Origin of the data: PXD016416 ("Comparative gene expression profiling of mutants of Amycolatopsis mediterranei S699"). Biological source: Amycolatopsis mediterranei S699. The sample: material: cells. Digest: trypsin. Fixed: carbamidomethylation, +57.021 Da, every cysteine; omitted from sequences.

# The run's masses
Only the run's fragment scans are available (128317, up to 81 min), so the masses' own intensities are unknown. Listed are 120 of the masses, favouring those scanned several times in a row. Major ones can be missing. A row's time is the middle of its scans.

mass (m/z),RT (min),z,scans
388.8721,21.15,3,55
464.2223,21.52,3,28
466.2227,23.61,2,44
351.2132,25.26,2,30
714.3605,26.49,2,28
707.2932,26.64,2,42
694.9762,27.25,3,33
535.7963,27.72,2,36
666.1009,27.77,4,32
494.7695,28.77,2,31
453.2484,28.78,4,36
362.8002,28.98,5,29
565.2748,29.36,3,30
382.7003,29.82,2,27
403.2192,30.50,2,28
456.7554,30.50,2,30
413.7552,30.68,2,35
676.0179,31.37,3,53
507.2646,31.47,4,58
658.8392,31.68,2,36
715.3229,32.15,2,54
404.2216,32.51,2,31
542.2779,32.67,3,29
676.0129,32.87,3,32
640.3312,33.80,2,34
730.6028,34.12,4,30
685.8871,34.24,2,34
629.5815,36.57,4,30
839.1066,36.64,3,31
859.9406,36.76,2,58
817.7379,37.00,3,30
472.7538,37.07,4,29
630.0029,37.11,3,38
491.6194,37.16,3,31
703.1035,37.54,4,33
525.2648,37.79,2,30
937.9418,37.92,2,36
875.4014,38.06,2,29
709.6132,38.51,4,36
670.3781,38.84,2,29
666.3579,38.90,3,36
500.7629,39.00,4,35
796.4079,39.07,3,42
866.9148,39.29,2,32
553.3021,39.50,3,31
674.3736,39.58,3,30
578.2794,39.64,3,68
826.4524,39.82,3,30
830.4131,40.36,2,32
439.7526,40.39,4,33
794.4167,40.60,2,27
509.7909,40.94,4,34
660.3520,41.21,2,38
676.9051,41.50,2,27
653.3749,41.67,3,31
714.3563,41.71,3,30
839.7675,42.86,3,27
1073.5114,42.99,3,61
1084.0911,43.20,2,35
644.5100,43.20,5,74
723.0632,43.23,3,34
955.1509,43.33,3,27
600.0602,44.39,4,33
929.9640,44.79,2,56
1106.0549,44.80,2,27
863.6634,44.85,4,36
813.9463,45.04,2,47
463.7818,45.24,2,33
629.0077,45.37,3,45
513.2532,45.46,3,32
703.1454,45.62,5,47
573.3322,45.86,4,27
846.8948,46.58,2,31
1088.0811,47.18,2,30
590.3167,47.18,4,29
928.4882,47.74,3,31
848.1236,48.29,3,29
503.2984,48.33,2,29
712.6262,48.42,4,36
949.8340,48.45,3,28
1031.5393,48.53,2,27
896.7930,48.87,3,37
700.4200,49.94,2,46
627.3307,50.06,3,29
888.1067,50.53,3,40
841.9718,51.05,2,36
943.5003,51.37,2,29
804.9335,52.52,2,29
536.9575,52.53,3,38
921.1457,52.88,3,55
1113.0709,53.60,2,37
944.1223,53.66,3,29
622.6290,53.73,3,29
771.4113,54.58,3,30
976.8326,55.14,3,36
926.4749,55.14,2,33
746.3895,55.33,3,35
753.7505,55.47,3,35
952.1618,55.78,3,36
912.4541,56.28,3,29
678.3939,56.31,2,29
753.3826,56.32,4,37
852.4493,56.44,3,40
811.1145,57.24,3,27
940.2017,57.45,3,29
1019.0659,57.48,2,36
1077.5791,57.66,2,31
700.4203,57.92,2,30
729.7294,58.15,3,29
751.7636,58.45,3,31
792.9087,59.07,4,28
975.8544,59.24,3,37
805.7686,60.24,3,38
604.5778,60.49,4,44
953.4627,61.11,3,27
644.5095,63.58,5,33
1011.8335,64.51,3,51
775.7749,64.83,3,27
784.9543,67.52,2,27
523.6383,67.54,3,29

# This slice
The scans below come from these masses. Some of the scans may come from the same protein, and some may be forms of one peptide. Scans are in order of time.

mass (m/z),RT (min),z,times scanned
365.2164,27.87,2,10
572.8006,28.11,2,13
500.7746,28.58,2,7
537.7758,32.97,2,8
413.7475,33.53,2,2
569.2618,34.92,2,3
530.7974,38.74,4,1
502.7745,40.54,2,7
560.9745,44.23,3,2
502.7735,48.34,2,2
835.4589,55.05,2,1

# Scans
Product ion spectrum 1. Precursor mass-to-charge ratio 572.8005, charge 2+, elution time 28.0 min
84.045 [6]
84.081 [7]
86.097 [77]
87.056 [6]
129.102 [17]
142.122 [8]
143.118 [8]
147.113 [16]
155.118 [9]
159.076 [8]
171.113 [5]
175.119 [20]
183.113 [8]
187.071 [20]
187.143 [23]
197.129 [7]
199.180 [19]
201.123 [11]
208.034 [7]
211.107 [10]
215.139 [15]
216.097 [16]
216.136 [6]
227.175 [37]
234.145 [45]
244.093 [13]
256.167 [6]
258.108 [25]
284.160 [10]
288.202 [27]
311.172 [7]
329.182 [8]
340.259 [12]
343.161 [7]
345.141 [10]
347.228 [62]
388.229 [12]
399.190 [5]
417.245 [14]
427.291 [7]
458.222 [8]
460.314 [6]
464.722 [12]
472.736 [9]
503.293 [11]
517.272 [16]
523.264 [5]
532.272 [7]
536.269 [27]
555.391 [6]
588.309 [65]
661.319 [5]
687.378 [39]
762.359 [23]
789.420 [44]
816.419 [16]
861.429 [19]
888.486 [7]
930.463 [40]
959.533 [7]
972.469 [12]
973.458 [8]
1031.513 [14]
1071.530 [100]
Top candidate: ITNEVAEVNR (confident, 99%)
Source protein: GMP synthase [glutamine-hydrolyzing] (guaA, A0A9R0NRH7)
Explained peaks: {"Imm-E-H2O": 84.05, "Imm-L/I": 86.10, "Imm-N": 87.06, "y1": 175.12, "a2": 187.14, "b2-H2O": 197.13, "b2": 215.14, "b3-H2O": 311.17, "b3": 329.18, "int NEV": 343.16, "int TNE": 345.14, "y3": 388.23, "b4": 458.22, "y4": 517.27, "y5": 588.31, "y6": 687.38, "y7": 816.42, "y8": 930.46, "y9": 1031.51}

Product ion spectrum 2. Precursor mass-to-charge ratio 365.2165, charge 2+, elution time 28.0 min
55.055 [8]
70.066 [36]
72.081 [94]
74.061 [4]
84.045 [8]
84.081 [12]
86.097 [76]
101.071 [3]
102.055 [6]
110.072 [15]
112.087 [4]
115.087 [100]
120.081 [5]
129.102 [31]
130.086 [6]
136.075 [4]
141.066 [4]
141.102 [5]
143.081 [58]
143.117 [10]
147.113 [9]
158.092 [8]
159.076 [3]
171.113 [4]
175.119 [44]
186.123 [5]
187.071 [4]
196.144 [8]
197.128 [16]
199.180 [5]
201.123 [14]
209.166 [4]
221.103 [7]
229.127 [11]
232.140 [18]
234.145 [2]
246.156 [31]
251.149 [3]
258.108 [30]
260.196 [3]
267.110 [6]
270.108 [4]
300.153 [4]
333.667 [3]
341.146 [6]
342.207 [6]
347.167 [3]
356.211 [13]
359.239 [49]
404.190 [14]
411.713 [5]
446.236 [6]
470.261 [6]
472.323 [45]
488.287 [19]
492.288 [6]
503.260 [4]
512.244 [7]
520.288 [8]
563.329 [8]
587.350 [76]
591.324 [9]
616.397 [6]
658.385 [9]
Top candidate: AADLIAR (confident, 99%)
Source protein: GMP synthase [glutamine-hydrolyzing] (guaA, A0A9R0NRH7)
Explained peaks: {"Imm-L/I": 86.10, "Imm-R-NH3": 112.09, "a2": 115.09, "b2": 143.08, "y1-NH3": 158.09, "int AD-CO": 159.08, "y1": 175.12, "int AD": 187.07, "y2-NH3": 229.13, "y2": 246.16, "b3": 258.11, "int ADL": 300.15, "prec-H2O++": 356.21, "y3": 359.24, "y4": 472.32, "y5": 587.35, "y6": 658.39}
Probable second peptide in the scan: RLSYAVGDGR (3+, m/z 365.20): y2 232.14, y3 347.17, y4 404.19, y5 503.26, b4 520.29, b5 591.32

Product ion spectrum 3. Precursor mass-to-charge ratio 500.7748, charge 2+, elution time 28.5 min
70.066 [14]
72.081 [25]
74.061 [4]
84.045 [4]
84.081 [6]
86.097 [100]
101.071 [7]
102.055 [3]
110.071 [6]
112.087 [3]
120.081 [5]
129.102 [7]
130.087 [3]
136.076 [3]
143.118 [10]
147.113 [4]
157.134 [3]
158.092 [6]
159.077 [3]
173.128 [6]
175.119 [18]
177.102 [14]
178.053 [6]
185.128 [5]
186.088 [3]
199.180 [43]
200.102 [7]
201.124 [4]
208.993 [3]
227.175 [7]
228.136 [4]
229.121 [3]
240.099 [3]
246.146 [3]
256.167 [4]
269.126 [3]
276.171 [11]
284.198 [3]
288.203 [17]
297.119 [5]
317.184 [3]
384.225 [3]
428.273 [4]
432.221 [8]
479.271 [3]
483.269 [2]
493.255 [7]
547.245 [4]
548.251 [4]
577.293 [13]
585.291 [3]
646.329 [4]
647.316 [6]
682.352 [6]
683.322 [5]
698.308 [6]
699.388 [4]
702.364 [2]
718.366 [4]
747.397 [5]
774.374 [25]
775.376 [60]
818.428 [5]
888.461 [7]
Top candidate: IIGAVDQER (confident, 99%)
Source protein: GMP synthase [glutamine-hydrolyzing] (guaA, A0A9R0NRH7)
Explained peaks: {"Imm-V": 72.08, "Imm-E-H2O": 84.05, "Imm-L/I": 86.10, "Imm-Q": 101.07, "Imm-E": 102.06, "Imm-R-NH3": 112.09, "y1-NH3": 158.09, "y1": 175.12, "a2": 199.18, "b2": 227.18, "int GAV": 228.14, "b3": 284.20, "y3": 432.22, "y4": 547.25, "y7": 774.37}

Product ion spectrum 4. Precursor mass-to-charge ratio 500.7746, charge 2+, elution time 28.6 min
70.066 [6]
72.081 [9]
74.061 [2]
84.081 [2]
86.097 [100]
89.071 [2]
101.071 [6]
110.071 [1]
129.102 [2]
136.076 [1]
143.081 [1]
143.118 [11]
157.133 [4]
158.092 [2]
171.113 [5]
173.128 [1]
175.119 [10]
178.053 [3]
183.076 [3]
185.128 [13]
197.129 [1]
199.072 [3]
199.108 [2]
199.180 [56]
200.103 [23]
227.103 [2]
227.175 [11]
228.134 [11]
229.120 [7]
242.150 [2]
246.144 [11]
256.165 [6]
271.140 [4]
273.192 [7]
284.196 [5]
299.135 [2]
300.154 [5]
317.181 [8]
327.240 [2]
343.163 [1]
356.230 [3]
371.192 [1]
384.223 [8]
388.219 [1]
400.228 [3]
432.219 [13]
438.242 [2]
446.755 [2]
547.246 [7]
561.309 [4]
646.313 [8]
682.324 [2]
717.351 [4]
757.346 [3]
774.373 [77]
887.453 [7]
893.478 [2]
The same precursor as scan 3 and at about the same time. The peaks in common include scan 3's b2, b3, y1, y3, y4 and y7.
Top candidate: IIGAVDQER (confident, 99%)
Source protein: GMP synthase [glutamine-hydrolyzing] (guaA, A0A9R0NRH7)
Explained peaks: {"Imm-V": 72.08, "Imm-L/I": 86.10, "Imm-Q": 101.07, "int IG-CO": 143.12, "y1-NH3": 158.09, "int IG": 171.11, "y1": 175.12, "a2": 199.18, "b2": 227.18, "int GAV": 228.13, "int IGA": 242.15, "b3": 284.20, "int VDQ": 343.16, "y3": 432.22, "y4": 547.25, "y5": 646.31, "y6": 717.35, "y7-NH3": 757.35, "y7": 774.37, "y8": 887.45}

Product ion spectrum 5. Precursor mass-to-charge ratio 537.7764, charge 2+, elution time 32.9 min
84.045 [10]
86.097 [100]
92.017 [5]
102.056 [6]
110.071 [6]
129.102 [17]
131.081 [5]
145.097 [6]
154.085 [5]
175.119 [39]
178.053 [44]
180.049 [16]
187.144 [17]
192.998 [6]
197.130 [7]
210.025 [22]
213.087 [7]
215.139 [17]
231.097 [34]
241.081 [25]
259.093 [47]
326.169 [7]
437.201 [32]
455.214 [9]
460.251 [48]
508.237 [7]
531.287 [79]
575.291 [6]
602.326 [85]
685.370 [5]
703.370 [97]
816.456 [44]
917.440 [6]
Top candidate: EELTAAGLDR (confident, 99%)
Source protein: GMP synthase [glutamine-hydrolyzing] (guaA, A0A9R0NRH7)
Explained peaks: {"Imm-E-H2O": 84.05, "Imm-L/I": 86.10, "a1": 102.06, "y1": 175.12, "int LT-CO": 187.14, "int LT-H2O": 197.13, "int LT": 215.14, "a2": 231.10, "b2-H2O": 241.08, "b2": 259.09, "b4-H2O": 455.21, "y4": 460.25, "y5": 531.29, "y6": 602.33, "y7": 703.37, "y8": 816.46}

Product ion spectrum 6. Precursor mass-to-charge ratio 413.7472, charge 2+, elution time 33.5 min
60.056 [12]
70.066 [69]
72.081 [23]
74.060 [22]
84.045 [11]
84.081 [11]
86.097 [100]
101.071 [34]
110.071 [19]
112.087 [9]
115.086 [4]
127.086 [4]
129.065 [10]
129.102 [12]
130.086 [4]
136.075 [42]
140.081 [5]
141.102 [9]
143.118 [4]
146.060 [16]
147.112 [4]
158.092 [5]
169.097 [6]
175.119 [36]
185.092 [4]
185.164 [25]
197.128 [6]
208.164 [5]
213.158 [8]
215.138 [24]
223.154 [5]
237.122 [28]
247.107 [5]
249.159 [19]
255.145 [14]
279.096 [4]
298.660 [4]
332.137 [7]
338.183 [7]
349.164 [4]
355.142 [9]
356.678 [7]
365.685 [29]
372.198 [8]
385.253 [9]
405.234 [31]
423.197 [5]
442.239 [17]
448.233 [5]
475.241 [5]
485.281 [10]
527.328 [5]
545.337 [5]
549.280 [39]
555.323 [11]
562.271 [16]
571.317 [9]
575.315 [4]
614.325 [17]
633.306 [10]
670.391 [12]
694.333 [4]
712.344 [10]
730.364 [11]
Top candidate: RVGELPR (confident, 99%)
Source protein: Homogentisate 1,2-dioxygenase (RAM_00795, A0A9R0U5L6)
Explained peaks: {"Imm-P": 70.07, "Imm-V": 72.08, "Imm-E-H2O": 84.05, "Imm-L/I": 86.10, "Imm-R-NH3": 112.09, "y1-NH3": 158.09, "y1": 175.12, "y2-NH3": 255.15, "y3": 385.25, "prec-NH3++": 405.23, "b4": 442.24, "a5": 527.33, "b5": 555.32, "y5": 571.32, "y6": 670.39}

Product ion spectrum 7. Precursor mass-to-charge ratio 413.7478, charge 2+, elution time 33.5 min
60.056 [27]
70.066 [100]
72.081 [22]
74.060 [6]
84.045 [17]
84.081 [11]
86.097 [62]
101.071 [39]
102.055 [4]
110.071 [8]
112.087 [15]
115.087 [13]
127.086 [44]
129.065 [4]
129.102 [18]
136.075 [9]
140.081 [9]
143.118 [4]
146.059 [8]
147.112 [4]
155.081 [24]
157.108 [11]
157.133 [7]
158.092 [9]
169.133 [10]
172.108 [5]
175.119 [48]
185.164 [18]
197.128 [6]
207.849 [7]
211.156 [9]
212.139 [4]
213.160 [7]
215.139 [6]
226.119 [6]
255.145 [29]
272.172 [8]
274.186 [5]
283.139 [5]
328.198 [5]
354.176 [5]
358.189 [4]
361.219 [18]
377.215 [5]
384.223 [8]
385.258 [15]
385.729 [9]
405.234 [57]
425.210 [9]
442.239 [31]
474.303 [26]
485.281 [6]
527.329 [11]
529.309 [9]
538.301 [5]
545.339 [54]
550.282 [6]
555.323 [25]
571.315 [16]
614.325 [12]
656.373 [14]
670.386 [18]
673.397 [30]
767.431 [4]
The same precursor as scan 6 and at about the same time. Shared peaks include scan 6's b4, b5, y1, y3, y5 and y6.
Top candidate: RVGELPR (confident, 99%)
Source protein: Homogentisate 1,2-dioxygenase (RAM_00795, A0A9R0U5L6)
Explained peaks: {"Imm-P": 70.07, "Imm-V": 72.08, "Imm-E-H2O": 84.05, "Imm-L/I": 86.10, "Imm-E": 102.06, "Imm-R-NH3": 112.09, "y1-H2O": 157.11, "y1-NH3": 158.09, "y1": 175.12, "y2-NH3": 255.15, "y2": 272.17, "y3": 385.26, "prec-NH3++": 405.23, "b4-NH3": 425.21, "b4": 442.24, "a5": 527.33, "b5-NH3": 538.30, "b5": 555.32, "y5": 571.32, "y6": 670.39}
Probable second peptide in the scan: GPQALSVR (2+, m/z 414.24): b2 155.08, y2 274.19, b3 283.14, b4 354.18, y3 361.22, y4 474.30, y5 545.34, y6 673.40

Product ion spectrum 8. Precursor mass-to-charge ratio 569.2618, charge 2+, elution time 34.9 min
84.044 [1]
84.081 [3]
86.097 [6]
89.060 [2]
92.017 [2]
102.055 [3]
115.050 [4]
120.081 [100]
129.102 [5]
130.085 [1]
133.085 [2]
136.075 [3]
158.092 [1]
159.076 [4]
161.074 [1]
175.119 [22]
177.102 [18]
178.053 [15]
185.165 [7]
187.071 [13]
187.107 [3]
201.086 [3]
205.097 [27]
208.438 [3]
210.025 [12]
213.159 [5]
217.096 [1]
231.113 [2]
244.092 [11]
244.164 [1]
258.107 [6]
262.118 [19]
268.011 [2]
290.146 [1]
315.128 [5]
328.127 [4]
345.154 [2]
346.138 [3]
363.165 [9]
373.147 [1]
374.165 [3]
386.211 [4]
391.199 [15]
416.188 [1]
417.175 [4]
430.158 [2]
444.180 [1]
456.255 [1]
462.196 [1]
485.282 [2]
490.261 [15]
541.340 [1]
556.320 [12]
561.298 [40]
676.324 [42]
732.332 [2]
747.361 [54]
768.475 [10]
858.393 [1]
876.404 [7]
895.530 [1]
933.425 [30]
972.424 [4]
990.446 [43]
Top candidate: FGGEADAVTDR (confident, 99%)
Source protein: Homogentisate 1,2-dioxygenase (RAM_00795, A0A9R0U5L6)
Explained peaks: {"Imm-E-H2O": 84.04, "Imm-E": 102.06, "int GG": 115.05, "Imm-F": 120.08, "y1-NH3": 158.09, "int GE-CO": 159.08, "y1": 175.12, "a2": 177.10, "int GE": 187.07, "int EA": 201.09, "b2": 205.10, "int GGE": 244.09, "int GEA": 258.11, "b3": 262.12, "y2": 290.15, "int GGEA": 315.13, "b4-H2O": 373.15, "y3-NH3": 374.17, "b5": 462.20, "y4": 490.26, "y5": 561.30, "y6": 676.32, "y7": 747.36, "y8-H2O": 858.39, "y8": 876.40, "y9": 933.43, "y10": 990.45}

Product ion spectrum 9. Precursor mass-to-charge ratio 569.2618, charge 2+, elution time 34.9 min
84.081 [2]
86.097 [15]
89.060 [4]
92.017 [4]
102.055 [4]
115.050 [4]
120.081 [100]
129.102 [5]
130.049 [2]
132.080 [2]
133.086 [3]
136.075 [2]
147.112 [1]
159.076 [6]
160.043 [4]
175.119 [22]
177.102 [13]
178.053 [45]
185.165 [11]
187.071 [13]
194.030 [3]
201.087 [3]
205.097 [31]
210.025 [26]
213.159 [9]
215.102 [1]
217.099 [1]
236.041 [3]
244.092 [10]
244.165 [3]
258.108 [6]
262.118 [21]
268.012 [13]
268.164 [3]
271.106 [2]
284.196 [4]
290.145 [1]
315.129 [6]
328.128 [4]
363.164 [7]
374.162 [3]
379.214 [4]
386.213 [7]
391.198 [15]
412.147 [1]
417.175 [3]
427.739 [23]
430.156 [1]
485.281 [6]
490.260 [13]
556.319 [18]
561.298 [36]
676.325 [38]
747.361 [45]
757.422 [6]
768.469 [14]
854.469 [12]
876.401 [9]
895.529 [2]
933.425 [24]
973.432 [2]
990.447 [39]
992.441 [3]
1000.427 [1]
Same precursor as scan 8 and at about the same time. The peaks in common include that scan's y2, y4, y5, y6, y7, y8, y9 and y10.
Top candidate: FGGEADAVTDR (confident, 99%)
Source protein: Homogentisate 1,2-dioxygenase (RAM_00795, A0A9R0U5L6)
Explained peaks: {"Imm-E": 102.06, "int GG": 115.05, "Imm-F": 120.08, "int GE-CO": 159.08, "y1": 175.12, "a2": 177.10, "int GE": 187.07, "int EA": 201.09, "b2": 205.10, "int GGE": 244.09, "int GEA": 258.11, "b3": 262.12, "y2": 290.15, "int GGEA": 315.13, "y3-NH3": 374.16, "y4": 490.26, "y5": 561.30, "y6": 676.33, "y7": 747.36, "y8": 876.40, "y9": 933.43, "y10": 990.45}

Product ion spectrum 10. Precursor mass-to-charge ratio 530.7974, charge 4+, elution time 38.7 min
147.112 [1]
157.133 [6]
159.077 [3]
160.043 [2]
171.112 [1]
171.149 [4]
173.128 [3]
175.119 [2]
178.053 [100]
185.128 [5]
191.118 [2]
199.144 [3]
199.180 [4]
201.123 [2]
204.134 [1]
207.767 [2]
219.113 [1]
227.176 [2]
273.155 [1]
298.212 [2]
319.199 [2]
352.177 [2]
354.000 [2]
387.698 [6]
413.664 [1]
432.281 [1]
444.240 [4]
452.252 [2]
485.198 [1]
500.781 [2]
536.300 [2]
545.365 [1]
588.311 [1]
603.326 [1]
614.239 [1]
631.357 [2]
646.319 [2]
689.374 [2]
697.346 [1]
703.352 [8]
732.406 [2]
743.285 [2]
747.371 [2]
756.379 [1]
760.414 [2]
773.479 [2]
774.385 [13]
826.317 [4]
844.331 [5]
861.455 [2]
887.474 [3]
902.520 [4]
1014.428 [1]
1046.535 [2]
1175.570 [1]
Compared with scan 4, the neutral mass is about 1119.63 Da heavier. Shared peaks include that scan's y1, y5 and y7.
Top candidate: QPFPGPGLGIRIIGAVDQER (leaning, 75%); alternatively something unlisted (doubtful, 25%)
Source protein: GMP synthase [glutamine-hydrolyzing] (guaA, A0A9R0NRH7), if the peptide is right
Explained peaks: {"y1": 175.12, "y7++": 387.70, "y8++": 444.24, "y9++": 500.78, "y5": 646.32, "y7-H2O": 756.38, "y7": 774.39, "y8": 887.47}

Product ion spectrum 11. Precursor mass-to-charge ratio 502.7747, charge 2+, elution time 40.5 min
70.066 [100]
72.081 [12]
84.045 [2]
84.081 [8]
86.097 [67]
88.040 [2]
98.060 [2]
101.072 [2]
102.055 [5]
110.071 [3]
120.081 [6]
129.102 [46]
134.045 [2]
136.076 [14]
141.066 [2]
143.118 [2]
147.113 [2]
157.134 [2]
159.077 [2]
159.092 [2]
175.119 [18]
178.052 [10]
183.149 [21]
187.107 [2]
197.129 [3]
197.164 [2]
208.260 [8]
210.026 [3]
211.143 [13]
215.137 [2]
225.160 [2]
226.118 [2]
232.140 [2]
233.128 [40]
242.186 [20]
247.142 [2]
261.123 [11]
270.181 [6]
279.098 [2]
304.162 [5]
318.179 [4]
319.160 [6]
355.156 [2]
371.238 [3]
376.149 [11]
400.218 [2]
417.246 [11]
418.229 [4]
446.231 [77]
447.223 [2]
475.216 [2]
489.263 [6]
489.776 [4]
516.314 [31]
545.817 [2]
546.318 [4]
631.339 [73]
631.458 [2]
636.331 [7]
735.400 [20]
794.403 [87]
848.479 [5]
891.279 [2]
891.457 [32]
Top candidate: LPYDVLER (confident, 99%)
Source protein: GMP synthase [glutamine-hydrolyzing] (guaA, A0A9R0NRH7)
Explained peaks: {"Imm-P": 70.07, "Imm-V": 72.08, "Imm-E-H2O": 84.05, "Imm-L/I": 86.10, "Imm-D": 88.04, "Imm-E": 102.06, "Imm-Y": 136.08, "y1": 175.12, "a2": 183.15, "b2": 211.14, "int PY-CO": 233.13, "int PY": 261.12, "int YD": 279.10, "y2": 304.16, "int PYD": 376.15, "y3-NH3": 400.22, "y3": 417.25, "y7++": 446.23, "int PYDV": 475.22, "y4": 516.31, "y5": 631.34, "y6": 794.40, "y7": 891.46}

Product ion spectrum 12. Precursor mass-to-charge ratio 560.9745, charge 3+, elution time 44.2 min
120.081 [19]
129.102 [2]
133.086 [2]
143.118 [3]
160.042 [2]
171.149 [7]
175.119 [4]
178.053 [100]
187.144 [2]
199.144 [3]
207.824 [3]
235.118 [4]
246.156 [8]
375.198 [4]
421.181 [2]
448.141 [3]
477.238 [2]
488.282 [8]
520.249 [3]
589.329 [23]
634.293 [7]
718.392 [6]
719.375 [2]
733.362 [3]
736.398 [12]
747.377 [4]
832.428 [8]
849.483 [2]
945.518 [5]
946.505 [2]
Top candidate: VVPHGEVNLFTLEAR (confident, 99%)
Source protein: Homogentisate 1,2-dioxygenase (RAM_00795, A0A9R0U5L6)
Explained peaks: {"Imm-F": 120.08, "a2": 171.15, "y1": 175.12, "b2": 199.14, "int PH": 235.12, "y2": 246.16, "y3": 375.20, "int PHGE": 421.18, "y4": 488.28, "int PHGEV": 520.25, "y5": 589.33, "int PHGEVN": 634.29, "b7": 718.39, "y6-NH3": 719.38, "y6": 736.40, "b8": 832.43, "y7": 849.48, "b9": 945.52, "y8-NH3": 946.51}

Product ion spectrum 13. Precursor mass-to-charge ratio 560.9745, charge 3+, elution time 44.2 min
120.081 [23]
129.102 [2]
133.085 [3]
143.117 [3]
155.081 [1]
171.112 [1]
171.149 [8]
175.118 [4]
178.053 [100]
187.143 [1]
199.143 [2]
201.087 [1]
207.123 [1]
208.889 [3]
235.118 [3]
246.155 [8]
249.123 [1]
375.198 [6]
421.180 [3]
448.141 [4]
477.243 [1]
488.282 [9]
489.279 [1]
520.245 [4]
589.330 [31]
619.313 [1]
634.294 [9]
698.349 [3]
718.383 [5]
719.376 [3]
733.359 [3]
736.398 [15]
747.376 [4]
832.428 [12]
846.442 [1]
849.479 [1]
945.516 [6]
The same precursor as scan 12 and at about the same time. The peaks in common include that scan's b9, y1, y2, y3, y4, y5, y6 and y7.
Top candidate: VVPHGEVNLFTLEAR (confident, 99%)
Source protein: Homogentisate 1,2-dioxygenase (RAM_00795, A0A9R0U5L6)
Explained peaks: {"Imm-F": 120.08, "a2": 171.15, "y1": 175.12, "b2": 199.14, "int EA": 201.09, "int PH-CO": 207.12, "int PH": 235.12, "y2": 246.16, "int FT": 249.12, "y3": 375.20, "int PHGE": 421.18, "y4": 488.28, "y5": 589.33, "b6": 619.31, "int PHGEVN": 634.29, "b7": 718.38, "y6-NH3": 719.38, "y6": 736.40, "b8": 832.43, "y7": 849.48, "b9": 945.52}

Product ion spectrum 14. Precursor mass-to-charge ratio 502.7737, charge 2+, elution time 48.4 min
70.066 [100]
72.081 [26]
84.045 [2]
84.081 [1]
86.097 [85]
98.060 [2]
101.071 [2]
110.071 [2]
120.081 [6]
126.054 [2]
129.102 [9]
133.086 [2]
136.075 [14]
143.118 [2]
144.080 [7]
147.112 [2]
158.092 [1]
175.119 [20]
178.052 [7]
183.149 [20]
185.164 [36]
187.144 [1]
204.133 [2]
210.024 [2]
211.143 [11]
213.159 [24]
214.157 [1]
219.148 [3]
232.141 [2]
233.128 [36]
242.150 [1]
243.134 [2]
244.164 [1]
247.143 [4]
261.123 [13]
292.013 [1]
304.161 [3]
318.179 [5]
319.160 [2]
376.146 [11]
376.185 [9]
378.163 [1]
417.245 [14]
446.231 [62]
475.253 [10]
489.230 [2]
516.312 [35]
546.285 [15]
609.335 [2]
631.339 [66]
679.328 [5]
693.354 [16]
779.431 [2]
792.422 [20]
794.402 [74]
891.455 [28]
The same precursor as scan 11, but 8 min later. Shared peaks include scan 11's y1, y2, y3, y4, y5, y6, y7 and y7++.
Top candidate: LPYDVLER (confident, 99%)
Source protein: GMP synthase [glutamine-hydrolyzing] (guaA, A0A9R0NRH7)
Explained peaks: {"Imm-P": 70.07, "Imm-V": 72.08, "Imm-E-H2O": 84.05, "Imm-L/I": 86.10, "Imm-Y": 136.08, "y1-NH3": 158.09, "y1": 175.12, "a2": 183.15, "int VL-CO": 185.16, "b2": 211.14, "int VL": 213.16, "int PY-CO": 233.13, "int LE": 243.13, "int PY": 261.12, "y2": 304.16, "int PYD": 376.15, "int YDV": 378.16, "y3": 417.25, "y7++": 446.23, "b4": 489.23, "y4": 516.31, "y5": 631.34, "y6": 794.40, "y7": 891.46}

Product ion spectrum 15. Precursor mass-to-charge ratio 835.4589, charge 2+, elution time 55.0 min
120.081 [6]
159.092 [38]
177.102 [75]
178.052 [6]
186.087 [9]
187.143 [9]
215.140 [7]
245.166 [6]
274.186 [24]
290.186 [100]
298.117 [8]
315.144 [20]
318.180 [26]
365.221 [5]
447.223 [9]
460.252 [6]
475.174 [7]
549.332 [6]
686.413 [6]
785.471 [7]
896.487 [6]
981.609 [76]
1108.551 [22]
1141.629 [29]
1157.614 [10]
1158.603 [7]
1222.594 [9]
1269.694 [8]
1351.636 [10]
Top candidate: TIWQCPVVLLADVR (confident, 99%)
Source protein: GMP synthase [glutamine-hydrolyzing] (guaA, A0A9R0NRH7)
Explained peaks: {"Imm-W": 159.09, "a2": 187.14, "b2": 215.14, "y2": 274.19, "y4": 460.25, "int WQC": 475.17, "y6": 686.41, "y9": 981.61, "y10": 1141.63, "y11": 1269.69}

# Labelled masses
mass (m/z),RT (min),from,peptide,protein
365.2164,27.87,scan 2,AADLIAR,guaA
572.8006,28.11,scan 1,ITNEVAEVNR,guaA
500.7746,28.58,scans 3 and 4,IIGAVDQER,guaA
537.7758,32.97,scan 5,EELTAAGLDR,guaA
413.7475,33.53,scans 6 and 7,RVGELPR,"Homogentisate 1,2-dioxygenase (A0A9R0U5L6)"
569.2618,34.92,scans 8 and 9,FGGEADAVTDR,"Homogentisate 1,2-dioxygenase (A0A9R0U5L6)"
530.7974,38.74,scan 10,QPFPGPGLGIRIIGAVDQER (uncertain),"guaA, if the peptide is right"
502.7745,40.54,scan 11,LPYDVLER,guaA
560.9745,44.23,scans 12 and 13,VVPHGEVNLFTLEAR,"Homogentisate 1,2-dioxygenase (A0A9R0U5L6)"
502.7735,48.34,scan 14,LPYDVLER,guaA
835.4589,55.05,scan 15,TIWQCPVVLLADVR,guaA

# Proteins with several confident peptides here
- Scans 1, 2, 3, 4, 5, 11, 14 and 15: 6 peptides of GMP synthase [glutamine-hydrolyzing] (guaA, A0A9R0NRH7). These scans cover residues 404-412, 418-448, 481-488 and 493-502 of its 518 residues. Scan 10 may belong here too.
- Scans 6, 7, 8, 9, 12 and 13: 3 peptides of Homogentisate 1,2-dioxygenase (RAM_00795, A0A9R0U5L6). These scans cover residues 6-12, 83-93 and 159-173 of its 390 residues.